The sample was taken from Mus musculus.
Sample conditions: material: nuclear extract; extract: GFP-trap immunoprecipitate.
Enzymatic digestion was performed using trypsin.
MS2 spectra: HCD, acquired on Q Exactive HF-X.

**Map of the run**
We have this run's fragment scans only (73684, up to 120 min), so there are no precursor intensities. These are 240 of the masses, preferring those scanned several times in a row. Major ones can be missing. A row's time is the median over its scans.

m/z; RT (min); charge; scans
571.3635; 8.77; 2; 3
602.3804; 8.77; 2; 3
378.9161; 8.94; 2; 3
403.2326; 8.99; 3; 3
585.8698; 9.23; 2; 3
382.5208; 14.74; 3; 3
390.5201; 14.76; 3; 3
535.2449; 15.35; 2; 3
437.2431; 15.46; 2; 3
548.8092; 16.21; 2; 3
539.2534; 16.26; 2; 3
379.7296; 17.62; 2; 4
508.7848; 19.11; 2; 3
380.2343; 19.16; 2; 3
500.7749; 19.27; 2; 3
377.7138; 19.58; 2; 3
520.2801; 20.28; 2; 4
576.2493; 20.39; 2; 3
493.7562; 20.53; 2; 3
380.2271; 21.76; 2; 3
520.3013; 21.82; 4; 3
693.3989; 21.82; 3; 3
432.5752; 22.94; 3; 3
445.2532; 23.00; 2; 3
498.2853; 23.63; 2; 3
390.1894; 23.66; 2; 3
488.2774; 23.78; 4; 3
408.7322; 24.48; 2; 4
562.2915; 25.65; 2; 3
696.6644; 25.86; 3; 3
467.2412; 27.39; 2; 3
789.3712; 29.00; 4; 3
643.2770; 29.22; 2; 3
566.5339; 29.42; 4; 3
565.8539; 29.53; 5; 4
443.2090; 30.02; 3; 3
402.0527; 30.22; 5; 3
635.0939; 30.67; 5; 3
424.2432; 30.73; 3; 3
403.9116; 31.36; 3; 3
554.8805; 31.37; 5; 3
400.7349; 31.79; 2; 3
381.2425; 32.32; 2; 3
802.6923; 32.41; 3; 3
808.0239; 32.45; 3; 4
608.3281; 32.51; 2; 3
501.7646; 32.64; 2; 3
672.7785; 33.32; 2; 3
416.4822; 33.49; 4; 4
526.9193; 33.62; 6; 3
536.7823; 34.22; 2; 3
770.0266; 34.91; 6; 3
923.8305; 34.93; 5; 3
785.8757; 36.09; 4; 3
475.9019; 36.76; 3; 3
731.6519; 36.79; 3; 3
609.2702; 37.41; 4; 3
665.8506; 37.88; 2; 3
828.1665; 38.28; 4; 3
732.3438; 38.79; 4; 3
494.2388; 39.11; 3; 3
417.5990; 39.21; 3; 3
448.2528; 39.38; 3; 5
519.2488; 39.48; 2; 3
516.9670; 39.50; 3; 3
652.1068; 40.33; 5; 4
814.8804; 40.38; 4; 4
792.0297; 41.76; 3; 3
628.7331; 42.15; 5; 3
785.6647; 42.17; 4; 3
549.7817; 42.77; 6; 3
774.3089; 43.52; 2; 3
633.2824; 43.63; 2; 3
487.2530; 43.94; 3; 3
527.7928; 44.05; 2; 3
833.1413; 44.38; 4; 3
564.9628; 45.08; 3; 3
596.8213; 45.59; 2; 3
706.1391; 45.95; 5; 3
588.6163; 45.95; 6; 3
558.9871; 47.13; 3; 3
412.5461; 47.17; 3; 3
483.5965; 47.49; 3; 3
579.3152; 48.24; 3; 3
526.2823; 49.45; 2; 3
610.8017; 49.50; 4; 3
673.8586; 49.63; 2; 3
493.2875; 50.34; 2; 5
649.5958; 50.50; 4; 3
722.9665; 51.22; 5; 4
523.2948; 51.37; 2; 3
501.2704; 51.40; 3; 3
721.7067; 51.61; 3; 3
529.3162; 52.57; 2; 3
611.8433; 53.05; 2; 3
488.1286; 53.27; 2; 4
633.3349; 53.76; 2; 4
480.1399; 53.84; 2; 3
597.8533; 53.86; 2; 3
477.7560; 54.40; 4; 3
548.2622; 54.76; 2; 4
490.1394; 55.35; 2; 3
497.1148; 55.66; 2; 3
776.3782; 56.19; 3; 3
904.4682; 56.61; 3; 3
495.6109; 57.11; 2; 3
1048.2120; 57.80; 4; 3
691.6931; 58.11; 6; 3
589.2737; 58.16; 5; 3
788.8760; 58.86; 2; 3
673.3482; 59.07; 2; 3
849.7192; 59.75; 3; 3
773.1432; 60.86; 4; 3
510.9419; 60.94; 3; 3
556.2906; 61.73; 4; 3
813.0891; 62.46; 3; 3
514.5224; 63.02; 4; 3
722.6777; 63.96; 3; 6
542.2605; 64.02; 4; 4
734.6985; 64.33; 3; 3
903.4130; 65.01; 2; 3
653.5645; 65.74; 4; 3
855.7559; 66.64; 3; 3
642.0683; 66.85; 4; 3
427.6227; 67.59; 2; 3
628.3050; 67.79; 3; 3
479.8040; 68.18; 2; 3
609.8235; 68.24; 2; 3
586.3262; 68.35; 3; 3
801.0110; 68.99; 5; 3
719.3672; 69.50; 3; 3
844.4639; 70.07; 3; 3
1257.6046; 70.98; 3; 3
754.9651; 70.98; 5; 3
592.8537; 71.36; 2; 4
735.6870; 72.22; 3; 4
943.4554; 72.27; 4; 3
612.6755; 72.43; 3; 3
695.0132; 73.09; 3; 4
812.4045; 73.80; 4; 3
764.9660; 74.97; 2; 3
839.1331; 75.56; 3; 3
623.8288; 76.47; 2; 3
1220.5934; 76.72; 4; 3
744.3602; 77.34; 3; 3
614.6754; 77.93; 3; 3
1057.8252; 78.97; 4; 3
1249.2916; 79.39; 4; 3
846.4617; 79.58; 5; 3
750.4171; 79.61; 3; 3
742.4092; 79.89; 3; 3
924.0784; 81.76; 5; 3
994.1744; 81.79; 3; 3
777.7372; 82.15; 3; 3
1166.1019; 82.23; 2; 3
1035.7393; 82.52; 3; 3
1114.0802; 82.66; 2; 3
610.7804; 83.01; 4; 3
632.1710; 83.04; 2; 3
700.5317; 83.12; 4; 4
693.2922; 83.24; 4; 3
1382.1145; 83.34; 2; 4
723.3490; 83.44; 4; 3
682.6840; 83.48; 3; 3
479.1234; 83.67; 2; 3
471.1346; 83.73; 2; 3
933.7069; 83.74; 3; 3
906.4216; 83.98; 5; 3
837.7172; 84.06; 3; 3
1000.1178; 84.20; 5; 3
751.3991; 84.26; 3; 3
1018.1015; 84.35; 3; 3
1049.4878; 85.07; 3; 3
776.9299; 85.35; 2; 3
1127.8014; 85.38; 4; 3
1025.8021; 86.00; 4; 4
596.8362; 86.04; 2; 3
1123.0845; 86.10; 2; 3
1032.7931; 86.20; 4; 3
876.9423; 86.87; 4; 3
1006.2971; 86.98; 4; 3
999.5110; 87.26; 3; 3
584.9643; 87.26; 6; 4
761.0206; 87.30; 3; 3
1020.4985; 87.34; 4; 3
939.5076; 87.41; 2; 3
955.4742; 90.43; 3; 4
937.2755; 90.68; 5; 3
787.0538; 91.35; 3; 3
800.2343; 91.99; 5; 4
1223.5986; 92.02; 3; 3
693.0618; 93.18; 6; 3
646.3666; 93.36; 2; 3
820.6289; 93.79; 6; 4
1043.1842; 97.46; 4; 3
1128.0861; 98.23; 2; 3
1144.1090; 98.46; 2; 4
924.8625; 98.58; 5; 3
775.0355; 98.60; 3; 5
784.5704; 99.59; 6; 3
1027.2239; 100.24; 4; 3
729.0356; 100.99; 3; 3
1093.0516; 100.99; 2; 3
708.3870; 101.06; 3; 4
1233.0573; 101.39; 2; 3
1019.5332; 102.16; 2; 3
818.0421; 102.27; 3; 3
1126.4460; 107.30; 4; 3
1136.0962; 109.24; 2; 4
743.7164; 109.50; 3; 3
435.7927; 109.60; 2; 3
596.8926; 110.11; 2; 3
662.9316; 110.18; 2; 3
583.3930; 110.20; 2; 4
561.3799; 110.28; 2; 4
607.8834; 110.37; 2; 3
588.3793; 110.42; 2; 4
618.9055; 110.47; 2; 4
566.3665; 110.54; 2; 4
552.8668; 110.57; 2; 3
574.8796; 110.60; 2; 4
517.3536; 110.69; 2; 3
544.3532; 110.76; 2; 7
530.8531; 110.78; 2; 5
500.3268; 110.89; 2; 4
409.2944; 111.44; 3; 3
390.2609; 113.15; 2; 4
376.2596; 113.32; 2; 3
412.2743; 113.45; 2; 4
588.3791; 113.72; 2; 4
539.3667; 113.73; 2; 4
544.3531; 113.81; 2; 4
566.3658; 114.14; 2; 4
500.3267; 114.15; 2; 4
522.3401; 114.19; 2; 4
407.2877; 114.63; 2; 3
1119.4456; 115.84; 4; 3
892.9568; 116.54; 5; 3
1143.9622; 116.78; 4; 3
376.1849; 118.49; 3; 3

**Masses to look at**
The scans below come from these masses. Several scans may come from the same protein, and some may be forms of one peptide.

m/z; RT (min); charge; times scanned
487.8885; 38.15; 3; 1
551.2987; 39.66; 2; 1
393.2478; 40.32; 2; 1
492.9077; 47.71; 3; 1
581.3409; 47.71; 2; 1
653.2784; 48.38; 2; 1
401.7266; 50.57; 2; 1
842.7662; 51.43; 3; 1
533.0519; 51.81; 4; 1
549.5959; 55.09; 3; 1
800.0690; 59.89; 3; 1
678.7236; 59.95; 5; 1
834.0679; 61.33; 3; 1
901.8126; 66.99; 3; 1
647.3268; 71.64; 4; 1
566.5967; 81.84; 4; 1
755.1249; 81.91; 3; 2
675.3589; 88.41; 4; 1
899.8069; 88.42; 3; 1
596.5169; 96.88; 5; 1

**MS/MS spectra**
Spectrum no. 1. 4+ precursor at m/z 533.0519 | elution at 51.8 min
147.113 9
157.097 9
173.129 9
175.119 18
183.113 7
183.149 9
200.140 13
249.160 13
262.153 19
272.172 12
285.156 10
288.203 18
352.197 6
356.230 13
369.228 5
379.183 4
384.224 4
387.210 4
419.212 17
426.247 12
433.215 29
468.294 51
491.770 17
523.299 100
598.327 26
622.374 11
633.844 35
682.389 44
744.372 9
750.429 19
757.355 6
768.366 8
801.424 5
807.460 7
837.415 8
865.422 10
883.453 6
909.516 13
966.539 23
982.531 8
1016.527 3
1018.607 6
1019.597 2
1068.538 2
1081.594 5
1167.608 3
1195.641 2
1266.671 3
Peak annotations: 175.119 y1 +R | 272.172 y2 +P | 369.228 y3 +P | 426.247 y4 +G | 523.299 y5 +P | 262.153 y5++ | 622.374 y6 +V | 750.429 y7 +Q | 982.531 b9 | 491.770 b9++ | 1081.594 b10 +V | 1195.641 b11 +N | 598.327 b11++ | 1266.671 b12 +A | 633.844 b12++ | 352.197 y3-NH3 | 285.156 VNA internal | 384.224 VVNA internal
Proposed sequence: KLRPDGSEVVNAIQVPGPPR - 99%

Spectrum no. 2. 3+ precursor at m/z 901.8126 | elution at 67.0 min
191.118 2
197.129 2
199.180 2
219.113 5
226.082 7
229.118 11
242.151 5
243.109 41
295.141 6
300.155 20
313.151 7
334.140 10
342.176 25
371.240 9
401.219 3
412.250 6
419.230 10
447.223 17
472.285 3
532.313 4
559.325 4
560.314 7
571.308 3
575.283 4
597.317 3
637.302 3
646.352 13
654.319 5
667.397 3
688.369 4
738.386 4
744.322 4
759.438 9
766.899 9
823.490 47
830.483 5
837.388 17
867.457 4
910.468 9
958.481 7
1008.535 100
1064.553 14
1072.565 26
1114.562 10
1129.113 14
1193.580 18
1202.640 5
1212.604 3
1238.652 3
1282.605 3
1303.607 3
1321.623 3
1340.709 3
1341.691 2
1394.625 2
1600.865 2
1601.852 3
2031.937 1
Peak annotations: 823.490 y8 | 412.250 y8++ | 646.352 y12++ | 738.386 y14++ +PS | 766.899 y15++ +G | 910.468 y18++ +SSL | 1008.535 y20++ +PV | 1072.565 y21++ +Q | 1129.113 y22++ +L | 1202.640 y23++ +F | 229.118 b2 +LD | 300.155 b3 +A | 447.223 b4 +F | 560.314 b5 +L | 688.369 b6 +Q | 867.457 b8-NH3 | 419.230 a4 | 532.313 a5 | 191.118 AF-CO internal | 197.129 PV internal | 219.113 AF internal | 242.151 LQ internal | 295.141 PSQ-H2O internal | 313.151 PSQ internal | 334.140 DAF internal
Proposed sequence: LDAFLQPVSSLGPSQPQDPAPVRGAR - 90%

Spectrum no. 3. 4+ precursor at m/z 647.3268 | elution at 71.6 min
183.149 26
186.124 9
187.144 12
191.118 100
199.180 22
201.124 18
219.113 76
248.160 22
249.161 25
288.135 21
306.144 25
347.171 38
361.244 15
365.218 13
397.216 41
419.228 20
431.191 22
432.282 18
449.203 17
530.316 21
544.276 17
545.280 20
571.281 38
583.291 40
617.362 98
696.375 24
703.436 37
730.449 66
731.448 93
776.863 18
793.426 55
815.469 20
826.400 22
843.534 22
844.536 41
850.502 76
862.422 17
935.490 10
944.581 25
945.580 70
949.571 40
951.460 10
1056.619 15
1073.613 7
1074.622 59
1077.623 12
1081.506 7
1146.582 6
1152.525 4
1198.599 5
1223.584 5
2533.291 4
Peak annotations: 365.218 y3 +FAK | 583.291 y5 +SM | 696.375 y6 +L | 793.426 y7 +P | 397.216 y7++ | 935.490 y9 +AA | 571.281 b6 | 776.863 b15++ | 826.400 b16++ +V | 201.124 y2-NH3 | 951.460 y18-NH3++ | 1081.506 b11-NH3
Proposed sequence: GAGKEQPLEMGVHSMVAAPLSMFAK - 90%
Further peaks fit a co-eluting peptide: AFETLLGQALTK/2 at m/z 646.37, with 219.113 b2 | 248.160 y2 | 361.244 y3 | 432.282 y4 | 449.203 b4 | 617.362 y6 | 730.449 y7 | 944.581 y9 | 1073.613 y10

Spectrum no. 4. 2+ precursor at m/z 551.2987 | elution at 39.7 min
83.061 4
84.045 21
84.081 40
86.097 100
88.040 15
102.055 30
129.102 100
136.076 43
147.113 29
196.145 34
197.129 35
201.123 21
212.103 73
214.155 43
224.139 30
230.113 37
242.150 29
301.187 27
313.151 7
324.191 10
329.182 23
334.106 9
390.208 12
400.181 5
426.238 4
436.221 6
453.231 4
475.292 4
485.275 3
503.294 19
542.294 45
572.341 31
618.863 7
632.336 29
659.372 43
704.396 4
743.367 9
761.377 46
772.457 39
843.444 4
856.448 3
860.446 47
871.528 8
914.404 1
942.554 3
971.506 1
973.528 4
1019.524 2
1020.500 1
Peak annotations: 390.208 y3 +QSR | 503.294 y4 +L | 632.336 y5 +E | 761.377 y6 +E | 860.446 y7 +V | 973.528 y8 +L | 242.150 b2 +QL | 743.367 y6-H2O | 224.139 b2-H2O | 324.191 b3-NH3 | 453.231 b4-NH3 | 214.155 a2 | 542.294 precursor-H2O++ | 84.045 E-H2O immonium | 86.097 L/I immonium | 102.055 E immonium
Proposed sequence: QLVEELQSR - 99%
Further peaks fit a co-eluting peptide: ASAVISPSQLK/2 at m/z 550.82, with 147.113 y1 | 230.113 b3 | 329.182 b4 | 572.341 y5 | 659.372 y6 | 772.457 y7 | 871.528 y8

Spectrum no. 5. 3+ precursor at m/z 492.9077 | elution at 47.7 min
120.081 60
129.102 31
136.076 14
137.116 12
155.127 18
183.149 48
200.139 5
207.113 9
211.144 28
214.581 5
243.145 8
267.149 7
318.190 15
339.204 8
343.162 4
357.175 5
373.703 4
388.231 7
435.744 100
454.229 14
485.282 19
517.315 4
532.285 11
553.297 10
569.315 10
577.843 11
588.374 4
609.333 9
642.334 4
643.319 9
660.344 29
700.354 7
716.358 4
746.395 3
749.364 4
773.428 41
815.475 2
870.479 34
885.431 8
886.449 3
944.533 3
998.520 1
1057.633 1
Peak annotations: 569.315 y5 | 700.354 y6 +M | 885.431 y8 +GQ | 998.520 y9 +I | 120.081 F immonium
Proposed sequence: MAEFIGQMGTVHR - 90%

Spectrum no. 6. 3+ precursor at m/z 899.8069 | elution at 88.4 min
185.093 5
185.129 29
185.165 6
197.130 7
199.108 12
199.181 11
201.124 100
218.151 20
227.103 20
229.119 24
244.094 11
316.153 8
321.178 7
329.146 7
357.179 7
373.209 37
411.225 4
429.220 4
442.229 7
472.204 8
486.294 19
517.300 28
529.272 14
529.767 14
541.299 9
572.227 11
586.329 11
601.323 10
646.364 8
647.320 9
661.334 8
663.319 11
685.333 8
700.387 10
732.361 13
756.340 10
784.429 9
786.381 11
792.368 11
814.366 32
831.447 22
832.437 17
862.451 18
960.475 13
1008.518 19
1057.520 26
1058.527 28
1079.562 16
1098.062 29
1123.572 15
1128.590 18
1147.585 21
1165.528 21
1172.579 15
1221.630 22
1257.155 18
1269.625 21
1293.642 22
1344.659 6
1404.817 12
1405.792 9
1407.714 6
Peak annotations: 218.151 y2 +AK | 663.319 y6 | 792.368 y7 +E | 1165.528 y10 +EMI | 1293.642 y11 +K | 647.320 y11++ | 1128.590 y20++ | 1221.630 y22++ +GE | 1257.155 y23++ +A | 185.129 b2 +IA | 442.229 b5 +AGE | 541.299 b6 +V | 646.364 b13++ | 1404.817 b14 +I | 201.124 y2-NH3 | 316.153 y3-NH3 | 329.146 AAGE internal | 357.179 IEN internal
Proposed sequence: IAAGEVIQRPANAIKEMIENCLDAK - 90%

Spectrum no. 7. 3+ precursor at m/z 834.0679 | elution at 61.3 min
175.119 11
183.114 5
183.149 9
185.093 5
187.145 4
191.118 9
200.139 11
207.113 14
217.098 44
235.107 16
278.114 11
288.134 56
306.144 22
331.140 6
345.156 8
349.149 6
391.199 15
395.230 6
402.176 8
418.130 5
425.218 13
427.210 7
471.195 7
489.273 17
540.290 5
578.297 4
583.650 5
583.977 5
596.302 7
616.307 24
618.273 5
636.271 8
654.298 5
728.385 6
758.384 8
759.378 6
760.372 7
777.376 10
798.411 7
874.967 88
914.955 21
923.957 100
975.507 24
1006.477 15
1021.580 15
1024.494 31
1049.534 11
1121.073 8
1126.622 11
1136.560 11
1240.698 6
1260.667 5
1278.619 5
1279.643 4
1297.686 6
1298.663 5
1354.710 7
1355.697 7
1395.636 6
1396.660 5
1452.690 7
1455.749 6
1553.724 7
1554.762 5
Peak annotations: 489.273 y5 | 1395.636 y14 | 1452.690 y15 +G | 1553.724 y16 +T | 777.376 y16++ | 923.957 y19++ +PPV | 1024.494 y22++ +GGS | 235.107 b2 +FS | 306.144 b3 +A | 654.298 b7 | 1006.477 b21++ | 1136.560 y11-H2O | 1297.686 y14-H3PO4 | 1354.710 y15-H3PO4 | 1455.749 y16-H3PO4 | 728.385 y16-H3PO4++ | 874.967 y19-H3PO4++ | 914.955 y19-H2O++ | 975.507 y22-H3PO4++ | 217.098 b2-H2O | 288.134 b3-H2O | 636.271 b7-H2O | 207.113 a2 | 185.093 SP internal | 349.149 FGGS internal | 395.230 PPVT internal
Proposed sequence: FSAFGGSPPVTGPGSASALRS[Phospho]PTSGK - 60%; else FSAFGGSPPVTGPGSAS[Phospho]ALRSPTSGK - 15%; else FSAFGGSPPVTGPGS[Phospho]ASALRSPTSGK - 10%

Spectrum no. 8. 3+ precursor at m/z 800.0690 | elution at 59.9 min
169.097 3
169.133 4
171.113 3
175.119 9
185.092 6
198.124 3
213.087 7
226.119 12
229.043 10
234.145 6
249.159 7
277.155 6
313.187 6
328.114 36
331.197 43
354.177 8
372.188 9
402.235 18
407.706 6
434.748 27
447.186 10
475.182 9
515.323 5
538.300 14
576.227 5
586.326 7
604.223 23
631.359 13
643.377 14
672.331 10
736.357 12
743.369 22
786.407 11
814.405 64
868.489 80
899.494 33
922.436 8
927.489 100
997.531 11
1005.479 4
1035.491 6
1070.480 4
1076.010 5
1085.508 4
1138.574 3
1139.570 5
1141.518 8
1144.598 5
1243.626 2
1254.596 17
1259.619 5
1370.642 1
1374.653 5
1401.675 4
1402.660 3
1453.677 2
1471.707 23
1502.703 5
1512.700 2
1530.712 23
Peak annotations: 234.145 y2 +SK | 331.197 y3 +P | 402.235 y4 +A | 515.323 y5 +L | 643.377 y7 +GA | 868.489 y9 +PQ | 434.748 y9++ | 997.531 y10 +E | 1144.598 y11 +F | 1259.619 y12 +D | 1374.653 y13 +D | 1471.707 y14 +P | 736.357 y14++ | 672.331 b6 | 743.369 b7 +A | 372.188 b7++ | 814.405 b8 +A | 407.706 b8++ | 927.489 b9 +L | 1139.570 b11 +PD | 1254.596 b12 +D | 1401.675 b13 +F | 1530.712 b14 +E | 313.187 y3-H2O | 249.159 y5-H2O++ | 1512.700 b14-H2O | 786.407 a8 | 899.494 a9 | 1502.703 a14 | 169.097 AP internal | 185.092 PS internal | 198.124 PQ-CO internal | 213.087 PD internal | 226.119 PQ internal | 328.114 PDD internal | 354.177 PQGA internal | 475.182 PDDF internal | 538.300 PQGALA internal | 604.223 PDDFE internal
Proposed sequence: RVGETEAALPDDFEPQGALAPSK - 99%

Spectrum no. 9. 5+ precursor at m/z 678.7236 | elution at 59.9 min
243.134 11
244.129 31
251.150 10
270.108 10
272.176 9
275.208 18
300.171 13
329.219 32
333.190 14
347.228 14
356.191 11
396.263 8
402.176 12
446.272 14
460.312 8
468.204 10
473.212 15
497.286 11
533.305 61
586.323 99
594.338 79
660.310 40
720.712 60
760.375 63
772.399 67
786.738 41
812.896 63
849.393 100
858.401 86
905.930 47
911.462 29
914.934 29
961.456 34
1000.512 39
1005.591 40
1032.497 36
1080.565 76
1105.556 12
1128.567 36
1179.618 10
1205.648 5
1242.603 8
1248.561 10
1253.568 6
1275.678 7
Peak annotations: 275.208 y2 +KK | 961.456 y9 | 1032.497 y10 +A | 1248.561 y12 +SE | 660.310 y13++ +A | 858.401 b14++ | 914.934 b15++ +L | 244.129 y4-NH3++ | 586.323 y5-NH3 | 849.393 b14-H2O++ | 905.930 b15-H2O++
Proposed sequence: EMNEFIHREQNSLSLLEASEADGDAVNDKK - 60%

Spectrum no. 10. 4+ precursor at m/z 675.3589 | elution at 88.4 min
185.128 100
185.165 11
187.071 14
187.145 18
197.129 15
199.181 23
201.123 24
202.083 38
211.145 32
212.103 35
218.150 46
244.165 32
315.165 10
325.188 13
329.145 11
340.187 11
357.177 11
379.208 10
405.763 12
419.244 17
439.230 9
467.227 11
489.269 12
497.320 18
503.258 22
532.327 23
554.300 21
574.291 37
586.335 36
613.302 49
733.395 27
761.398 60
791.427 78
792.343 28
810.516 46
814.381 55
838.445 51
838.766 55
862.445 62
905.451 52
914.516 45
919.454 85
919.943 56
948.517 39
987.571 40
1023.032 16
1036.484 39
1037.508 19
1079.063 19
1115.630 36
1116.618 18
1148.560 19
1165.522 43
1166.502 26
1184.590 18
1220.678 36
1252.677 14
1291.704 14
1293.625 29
Peak annotations: 218.150 y2 +AK | 792.343 y7 | 905.451 y8 +I | 1036.484 y9 +M | 1165.522 y10 +E | 1293.625 y11 +K | 1079.063 y19++ | 838.445 y23+++ | 185.128 b2 +IA | 1220.678 b12 | 1291.704 b13 +A | 201.123 y2-NH3 | 315.165 y3-H2O | 1184.590 y21-NH3++ | 329.145 AAGE internal | 357.177 IEN internal | 497.320 VIQR internal
Proposed sequence: IAAGEVIQRPANAIKEMIENCLDAK isolated at M+1 - 90%

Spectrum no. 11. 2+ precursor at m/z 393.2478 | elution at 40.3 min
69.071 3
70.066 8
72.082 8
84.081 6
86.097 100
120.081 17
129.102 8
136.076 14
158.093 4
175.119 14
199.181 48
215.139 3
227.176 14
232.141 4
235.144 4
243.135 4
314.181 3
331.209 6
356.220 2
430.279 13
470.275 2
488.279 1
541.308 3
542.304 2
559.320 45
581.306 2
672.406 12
Peak annotations: 175.119 y1 +R | 232.141 y2 +G | 331.209 y3 +V | 430.279 y4 +V | 559.320 y5 +E | 672.406 y6 +L | 227.176 b2 +IL | 356.220 b3 +E | 158.093 y1-NH3 | 314.181 y3-NH3 | 541.308 y5-H2O | 199.181 a2 | 215.139 LE-CO internal | 243.135 LE internal | 72.082 V immonium | 86.097 L/I immonium
Proposed sequence: ILEVVGR - 99%

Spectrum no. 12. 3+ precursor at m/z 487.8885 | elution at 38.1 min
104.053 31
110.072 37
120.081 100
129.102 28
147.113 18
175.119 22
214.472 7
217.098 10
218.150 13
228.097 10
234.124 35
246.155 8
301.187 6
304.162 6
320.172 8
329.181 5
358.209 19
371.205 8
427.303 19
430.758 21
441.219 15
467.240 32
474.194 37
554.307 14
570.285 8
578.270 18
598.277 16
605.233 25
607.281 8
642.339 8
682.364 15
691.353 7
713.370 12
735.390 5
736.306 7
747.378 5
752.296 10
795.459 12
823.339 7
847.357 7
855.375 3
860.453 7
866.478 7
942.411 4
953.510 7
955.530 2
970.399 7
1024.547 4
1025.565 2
Peak annotations: 147.113 y1 +K | 218.150 y2 +A | 607.281 y5 +EME | 320.172 b2 +RY | 467.240 b3 +F | 234.124 b3++ | 598.277 b4 +M | 855.375 b6 +QE | 129.102 y1-H2O | 329.181 y3-H2O | 847.357 y7-NH3 | 570.285 a4 | 104.053 M immonium | 120.081 F immonium
Proposed sequence: RYFMQEEMEAK - 99%
Further peaks fit a co-eluting peptide: NFSSASALQIHER/3 at m/z 487.25, with 175.119 y1 | 304.162 y2 | 441.219 y3 | 554.307 y4 | 682.364 y5 | 953.510 y8 | 1024.547 y9

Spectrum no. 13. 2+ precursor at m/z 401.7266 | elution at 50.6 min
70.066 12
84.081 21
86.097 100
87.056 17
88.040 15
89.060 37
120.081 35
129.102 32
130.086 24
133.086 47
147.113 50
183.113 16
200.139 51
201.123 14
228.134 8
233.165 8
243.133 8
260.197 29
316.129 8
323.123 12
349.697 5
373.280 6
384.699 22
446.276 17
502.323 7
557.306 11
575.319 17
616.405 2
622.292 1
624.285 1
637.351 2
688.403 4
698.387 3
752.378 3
Peak annotations: 147.113 y1 +K | 260.197 y2 +L | 446.276 y3 +W | 575.319 y4 +E | 688.403 y5 +L | 228.134 b3 +GGL | 129.102 y1-H2O | 130.086 y1-NH3 | 557.306 y4-H2O | 87.056 a2 | 200.139 a3 | 243.133 LE internal | 316.129 EW internal | 84.081 K-NH3 immonium | 86.097 L/I immonium
Proposed sequence: GGLEWLK - 99%

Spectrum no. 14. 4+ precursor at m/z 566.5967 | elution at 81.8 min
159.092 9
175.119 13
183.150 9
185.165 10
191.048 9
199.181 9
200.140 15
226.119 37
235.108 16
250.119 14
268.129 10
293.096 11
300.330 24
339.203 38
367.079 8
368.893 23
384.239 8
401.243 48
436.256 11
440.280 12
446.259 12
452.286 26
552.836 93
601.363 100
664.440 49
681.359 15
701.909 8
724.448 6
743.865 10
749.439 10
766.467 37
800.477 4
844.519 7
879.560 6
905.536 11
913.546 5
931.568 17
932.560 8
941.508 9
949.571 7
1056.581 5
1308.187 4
Peak annotations: 175.119 y1 +R | 766.467 y7 | 879.560 y8 +I | 440.280 y8++ | 552.836 y10++ +PQ | 368.893 y10+++ | 601.363 y11++ +P | 401.243 y11+++ | 800.477 y15++ | 913.546 y17++ +LI | 664.440 b6 | 949.571 b9 +PTS | 749.439 y7-NH3 | 931.568 b9-H2O | 226.119 PQ internal | 339.203 PLQ internal | 436.256 LPPQ internal | 452.286 PLQL internal
Proposed sequence: VPLQLIPTSLPPQIPAGLRPR - 90%

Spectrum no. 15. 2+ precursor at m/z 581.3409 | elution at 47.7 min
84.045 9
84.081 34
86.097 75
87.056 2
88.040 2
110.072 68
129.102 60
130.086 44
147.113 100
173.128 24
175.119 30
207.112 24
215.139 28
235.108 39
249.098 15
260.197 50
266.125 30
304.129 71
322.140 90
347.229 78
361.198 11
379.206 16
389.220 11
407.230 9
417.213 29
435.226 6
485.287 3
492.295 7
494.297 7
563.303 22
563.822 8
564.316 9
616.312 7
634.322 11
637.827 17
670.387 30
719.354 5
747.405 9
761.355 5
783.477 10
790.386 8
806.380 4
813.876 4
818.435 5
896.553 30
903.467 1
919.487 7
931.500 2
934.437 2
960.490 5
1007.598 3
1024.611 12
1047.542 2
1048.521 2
Peak annotations: 175.119 y1 +R | 670.387 y6 | 783.477 y7 +L | 896.553 y8 +L | 1024.611 y9 +Q | 266.125 b2 +HQ | 379.206 b3 +L | 492.295 b4 +L | 1007.598 y9-NH3 | 249.098 b2-NH3 | 361.198 b3-H2O | 485.287 b9-H2O++ | 84.045 Q-NH3 immonium | 86.097 L/I immonium | 88.040 D immonium | 110.072 H immonium
Proposed sequence: HQLLPLVADR - 99%
Further peaks fit a co-eluting peptide: LSGLADQMVAR/2 at m/z 580.81, with 719.354 y6 | 790.386 y7 | 903.467 y8 | 960.490 y9

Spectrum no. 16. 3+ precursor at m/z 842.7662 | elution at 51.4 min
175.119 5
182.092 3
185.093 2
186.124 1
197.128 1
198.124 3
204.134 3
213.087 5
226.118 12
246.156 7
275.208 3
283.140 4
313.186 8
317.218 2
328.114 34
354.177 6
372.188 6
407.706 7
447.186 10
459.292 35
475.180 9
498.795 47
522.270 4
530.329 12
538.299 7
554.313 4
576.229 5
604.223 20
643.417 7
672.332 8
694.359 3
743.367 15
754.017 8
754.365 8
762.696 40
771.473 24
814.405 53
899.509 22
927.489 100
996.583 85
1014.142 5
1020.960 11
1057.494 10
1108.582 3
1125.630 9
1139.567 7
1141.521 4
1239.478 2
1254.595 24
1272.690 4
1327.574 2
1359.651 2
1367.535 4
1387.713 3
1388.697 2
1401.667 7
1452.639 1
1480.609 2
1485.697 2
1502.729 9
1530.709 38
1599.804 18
Compared with scan 8, this peptide measures about 128.09 Da heavier. Recurring here: scan 8's b7++, b8, b8++, b9, b11, b12, b13 and b14. Moved by the same mass: scan 8's y3 to 459.292 (y4 here), y4 to 530.329 (y5 here), y5 to 643.417 (y6 here), y7 to 771.473 (y8 here), y9 to 996.583 (y10 here).
Peak annotations: 275.208 y2 +KK | 459.292 y4 +PS | 530.329 y5 +A | 643.417 y6 +L | 771.473 y8 +GA | 996.583 y10 +PQ | 498.795 y10++ | 1125.630 y11 +E | 1272.690 y12 +F | 1387.713 y13 +D | 694.359 y13++ | 1599.804 y15 +PD | 672.332 b6 | 743.367 b7 +A | 372.188 b7++ | 814.405 b8 +A | 407.706 b8++ | 927.489 b9 +L | 1139.567 b11 +PD | 1254.595 b12 +D | 1401.667 b13 +F | 1530.709 b14 +E | 554.313 y11-H2O++ | 185.093 PS internal | 198.124 PQ-CO internal | 213.087 PD internal | 226.118 PQ internal | 283.140 PQG internal | 313.186 PSK internal | 328.114 PDD internal | 354.177 PQGA internal | 475.180 PDDF internal | 538.299 PQGALA internal | 604.223 PDDFE internal
Proposed sequence: RVGETEAALPDDFEPQGALAPSKK - 99%

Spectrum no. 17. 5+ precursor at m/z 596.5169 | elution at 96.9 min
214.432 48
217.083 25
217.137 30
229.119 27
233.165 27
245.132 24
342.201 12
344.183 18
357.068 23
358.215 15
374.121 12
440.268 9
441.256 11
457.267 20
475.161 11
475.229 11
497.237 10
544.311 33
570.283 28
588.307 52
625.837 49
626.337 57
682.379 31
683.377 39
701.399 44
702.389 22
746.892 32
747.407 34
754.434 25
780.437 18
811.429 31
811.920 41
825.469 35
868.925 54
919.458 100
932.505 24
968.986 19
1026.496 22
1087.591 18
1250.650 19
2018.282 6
Peak annotations: 440.268 y3 +HRK | 626.337 y5 +DA | 754.434 y6 +K | 825.469 y7 +A | 1087.591 y9 +YV | 544.311 y9++ | 1250.650 y10 +Y | 625.837 y10++ | 682.379 y11++ +I | 746.892 y12++ +E | 811.429 y13++ +E | 868.925 y14++ +D | 919.458 y15++ +T | 968.986 y16++ +V | 1026.496 y17++ +D | 245.132 b2 +ML | 358.215 b3 +L | 588.307 b5 +TE | 701.399 b6 +I | 441.256 b4-H2O | 683.377 b6-H2O | 217.137 a2 | 217.083 TD internal | 229.119 LD internal | 342.201 LLD internal | 344.183 LTE internal | 374.121 DEE internal | 457.267 LLTE internal | 497.237 YYVA internal
Proposed sequence: MLLTEILLDVTDEEIYYVAKDAHRK - 99%

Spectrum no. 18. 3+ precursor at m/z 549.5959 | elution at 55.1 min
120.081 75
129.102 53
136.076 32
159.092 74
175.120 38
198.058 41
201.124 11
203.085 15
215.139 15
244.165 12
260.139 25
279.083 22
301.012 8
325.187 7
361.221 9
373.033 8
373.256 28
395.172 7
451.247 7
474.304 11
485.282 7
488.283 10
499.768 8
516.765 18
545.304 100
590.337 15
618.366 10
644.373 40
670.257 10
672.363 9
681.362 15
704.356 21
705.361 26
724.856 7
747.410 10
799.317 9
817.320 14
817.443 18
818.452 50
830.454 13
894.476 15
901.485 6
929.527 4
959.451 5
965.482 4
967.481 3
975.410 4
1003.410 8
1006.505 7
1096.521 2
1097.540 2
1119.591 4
Peak annotations: 175.120 y1 +R | 373.256 y3 +VV | 488.283 y4 +D | 545.304 y5 +G | 644.373 y6 +V | 830.454 y7 +W | 203.085 b2 +MA | 670.257 b6 | 1003.410 b8 +FW | 799.317 b7-H2O | 975.410 a8 | 120.081 F immonium | 159.092 W immonium
Proposed sequence: MAEHNSFWVGDVVR - 99%
Further peaks fit a co-eluting peptide: M[Oxidation]MLDDIVSR/2 at m/z 548.26, with 279.083 b2 | 361.221 y3 | 474.304 y4 | 704.356 y6 | 817.443 y7

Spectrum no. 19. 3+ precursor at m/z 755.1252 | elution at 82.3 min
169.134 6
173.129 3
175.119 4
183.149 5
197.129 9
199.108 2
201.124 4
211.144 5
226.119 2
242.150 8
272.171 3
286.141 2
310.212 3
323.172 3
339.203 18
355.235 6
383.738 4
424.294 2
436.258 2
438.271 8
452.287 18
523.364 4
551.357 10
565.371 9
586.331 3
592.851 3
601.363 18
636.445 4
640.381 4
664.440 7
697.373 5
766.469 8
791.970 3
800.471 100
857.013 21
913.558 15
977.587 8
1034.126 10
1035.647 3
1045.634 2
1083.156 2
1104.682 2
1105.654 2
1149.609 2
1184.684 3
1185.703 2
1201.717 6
Same neutral mass as scan 14, in a different charge state and at about the same time. Shared peaks include scan 14's b6, y1, y7, y11++, y15++ and y17++.
Peak annotations: 175.119 y1 +R | 272.171 y2 +P | 766.469 y7 | 383.738 y7++ | 1201.717 y11 | 601.363 y11++ | 800.471 y15++ | 857.013 y16++ +I | 913.558 y17++ +L | 977.587 y18++ +Q | 1034.126 y19++ +L | 197.129 b2 +VP | 310.212 b3 +L | 438.271 b4 +Q | 551.357 b5 +L | 664.440 b6 +I | 1184.684 y11-NH3 | 592.851 y11-NH3++ | 1045.634 b10-NH3 | 169.134 a2 | 523.364 a5 | 636.445 a6 | 173.129 SL-CO internal | 183.149 PL-CO internal | 199.108 PT internal | 201.124 SL internal | 211.144 PL internal | 226.119 PQ internal | 242.150 LQ internal | 286.141 PTS internal | 323.172 PPQ internal | 339.203 PLQ internal | 355.235 LQL internal | 436.258 LPPQ internal | 452.287 PLQL internal | 565.371 PLQLI internal
Proposed sequence: VPLQLIPTSLPPQIPAGLRPR - 99%

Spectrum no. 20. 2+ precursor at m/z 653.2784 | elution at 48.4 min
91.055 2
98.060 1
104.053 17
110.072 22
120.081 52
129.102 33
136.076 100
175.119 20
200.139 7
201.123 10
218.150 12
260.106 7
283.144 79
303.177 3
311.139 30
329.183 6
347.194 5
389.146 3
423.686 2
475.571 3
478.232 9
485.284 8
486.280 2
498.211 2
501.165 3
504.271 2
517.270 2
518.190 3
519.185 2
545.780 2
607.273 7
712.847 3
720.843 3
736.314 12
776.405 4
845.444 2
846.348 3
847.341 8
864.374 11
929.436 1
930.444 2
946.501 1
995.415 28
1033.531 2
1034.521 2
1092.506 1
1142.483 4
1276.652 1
Relative to scan 12, the neutral mass is about 156.10 Da lighter. Shared peaks include scan 12's y2 and y5. Shifted by that mass: that scan's b3 to 311.139 (b2 here).
Peak annotations: 218.150 y2 +AK | 347.194 y3 +E | 478.232 y4 +M | 607.273 y5 +E | 736.314 y6 +E | 864.374 y7 +Q | 995.415 y8 +M | 498.211 y8++ | 1142.483 y9 +F | 311.139 b2 +YF | 129.102 y1-H2O | 200.139 y2-H2O | 201.123 y2-NH3 | 329.183 y3-H2O | 847.341 y7-NH3 | 423.686 y7-H2O++ | 283.144 a2 | 260.106 MQ internal | 389.146 MQE internal | 518.190 MQEE internal | 104.053 M immonium | 120.081 F immonium | 136.076 Y immonium
Proposed sequence: YFMQEEMEAK - 99%

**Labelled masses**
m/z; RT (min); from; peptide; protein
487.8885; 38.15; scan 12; RYFMQEEMEAK; Polr1g
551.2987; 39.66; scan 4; QLVEELQSR; Mib2
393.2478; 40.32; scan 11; ILEVVGR; Mlh1
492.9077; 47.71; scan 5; MAEFIGQMGTVHR; Mib2
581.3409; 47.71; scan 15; HQLLPLVADR; Mib2
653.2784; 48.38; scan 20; YFMQEEMEAK; Polr1g
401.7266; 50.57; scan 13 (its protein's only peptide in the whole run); GGLEWLK; Clcnka (or a close relative) (rests on one peptide)
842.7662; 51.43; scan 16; RVGETEAALPDDFEPQGALAPSKK; Polr1g
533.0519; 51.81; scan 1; KLRPDGSEVVNAIQVPGPPR; Mib2
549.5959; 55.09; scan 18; MAEHNSFWVGDVVR; a variant or close relative of Mib2
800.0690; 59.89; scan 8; RVGETEAALPDDFEPQGALAPSK; Polr1g
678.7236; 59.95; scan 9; EMNEFIHREQNSLSLLEASEADGDAVNDKK (uncertain); a variant or close relative of Pnisr, if the peptide is right
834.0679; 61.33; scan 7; FSAFGGSPPVTGPGSASALRS[Phospho]PTSGK (site uncertain); Polr1g
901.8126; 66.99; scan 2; LDAFLQPVSSLGPSQPQDPAPVRGAR; Mlh1
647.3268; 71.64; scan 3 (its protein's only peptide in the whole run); GAGKEQPLEMGVHSMVAAPLSMFAK; Taf2 (rests on one peptide)
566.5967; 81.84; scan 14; VPLQLIPTSLPPQIPAGLRPR; Polr1g
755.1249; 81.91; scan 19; VPLQLIPTSLPPQIPAGLRPR; Polr1g
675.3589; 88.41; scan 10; IAAGEVIQRPANAIKEMIENCLDAK isolated at M+1; Mlh1
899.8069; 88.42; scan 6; IAAGEVIQRPANAIKEMIENCLDAK; Mlh1
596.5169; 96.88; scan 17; MLLTEILLDVTDEEIYYVAKDAHRK; Pnisr

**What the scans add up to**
- Scans 1, 4, 5, 15 and 18: 5 peptides of E3 ubiquitin-protein ligase MIB2 (Mib2, Q8R516) or of its close relatives.
- Scans 2, 6, 10 and 11: 3 peptides of DNA mismatch repair protein Mlh1 (Mlh1, Q9JK91). These scans cover residues 19-43, 176-182 and 393-418 of its 760 residues.
- Scans 7, 8, 12, 14, 16, 19 and 20: 6 peptides of DNA-directed RNA polymerase I subunit RPA34 (Polr1g, Q76KJ5). These scans cover residues 129-175, 217-227 and 369-392 of its 399 residues.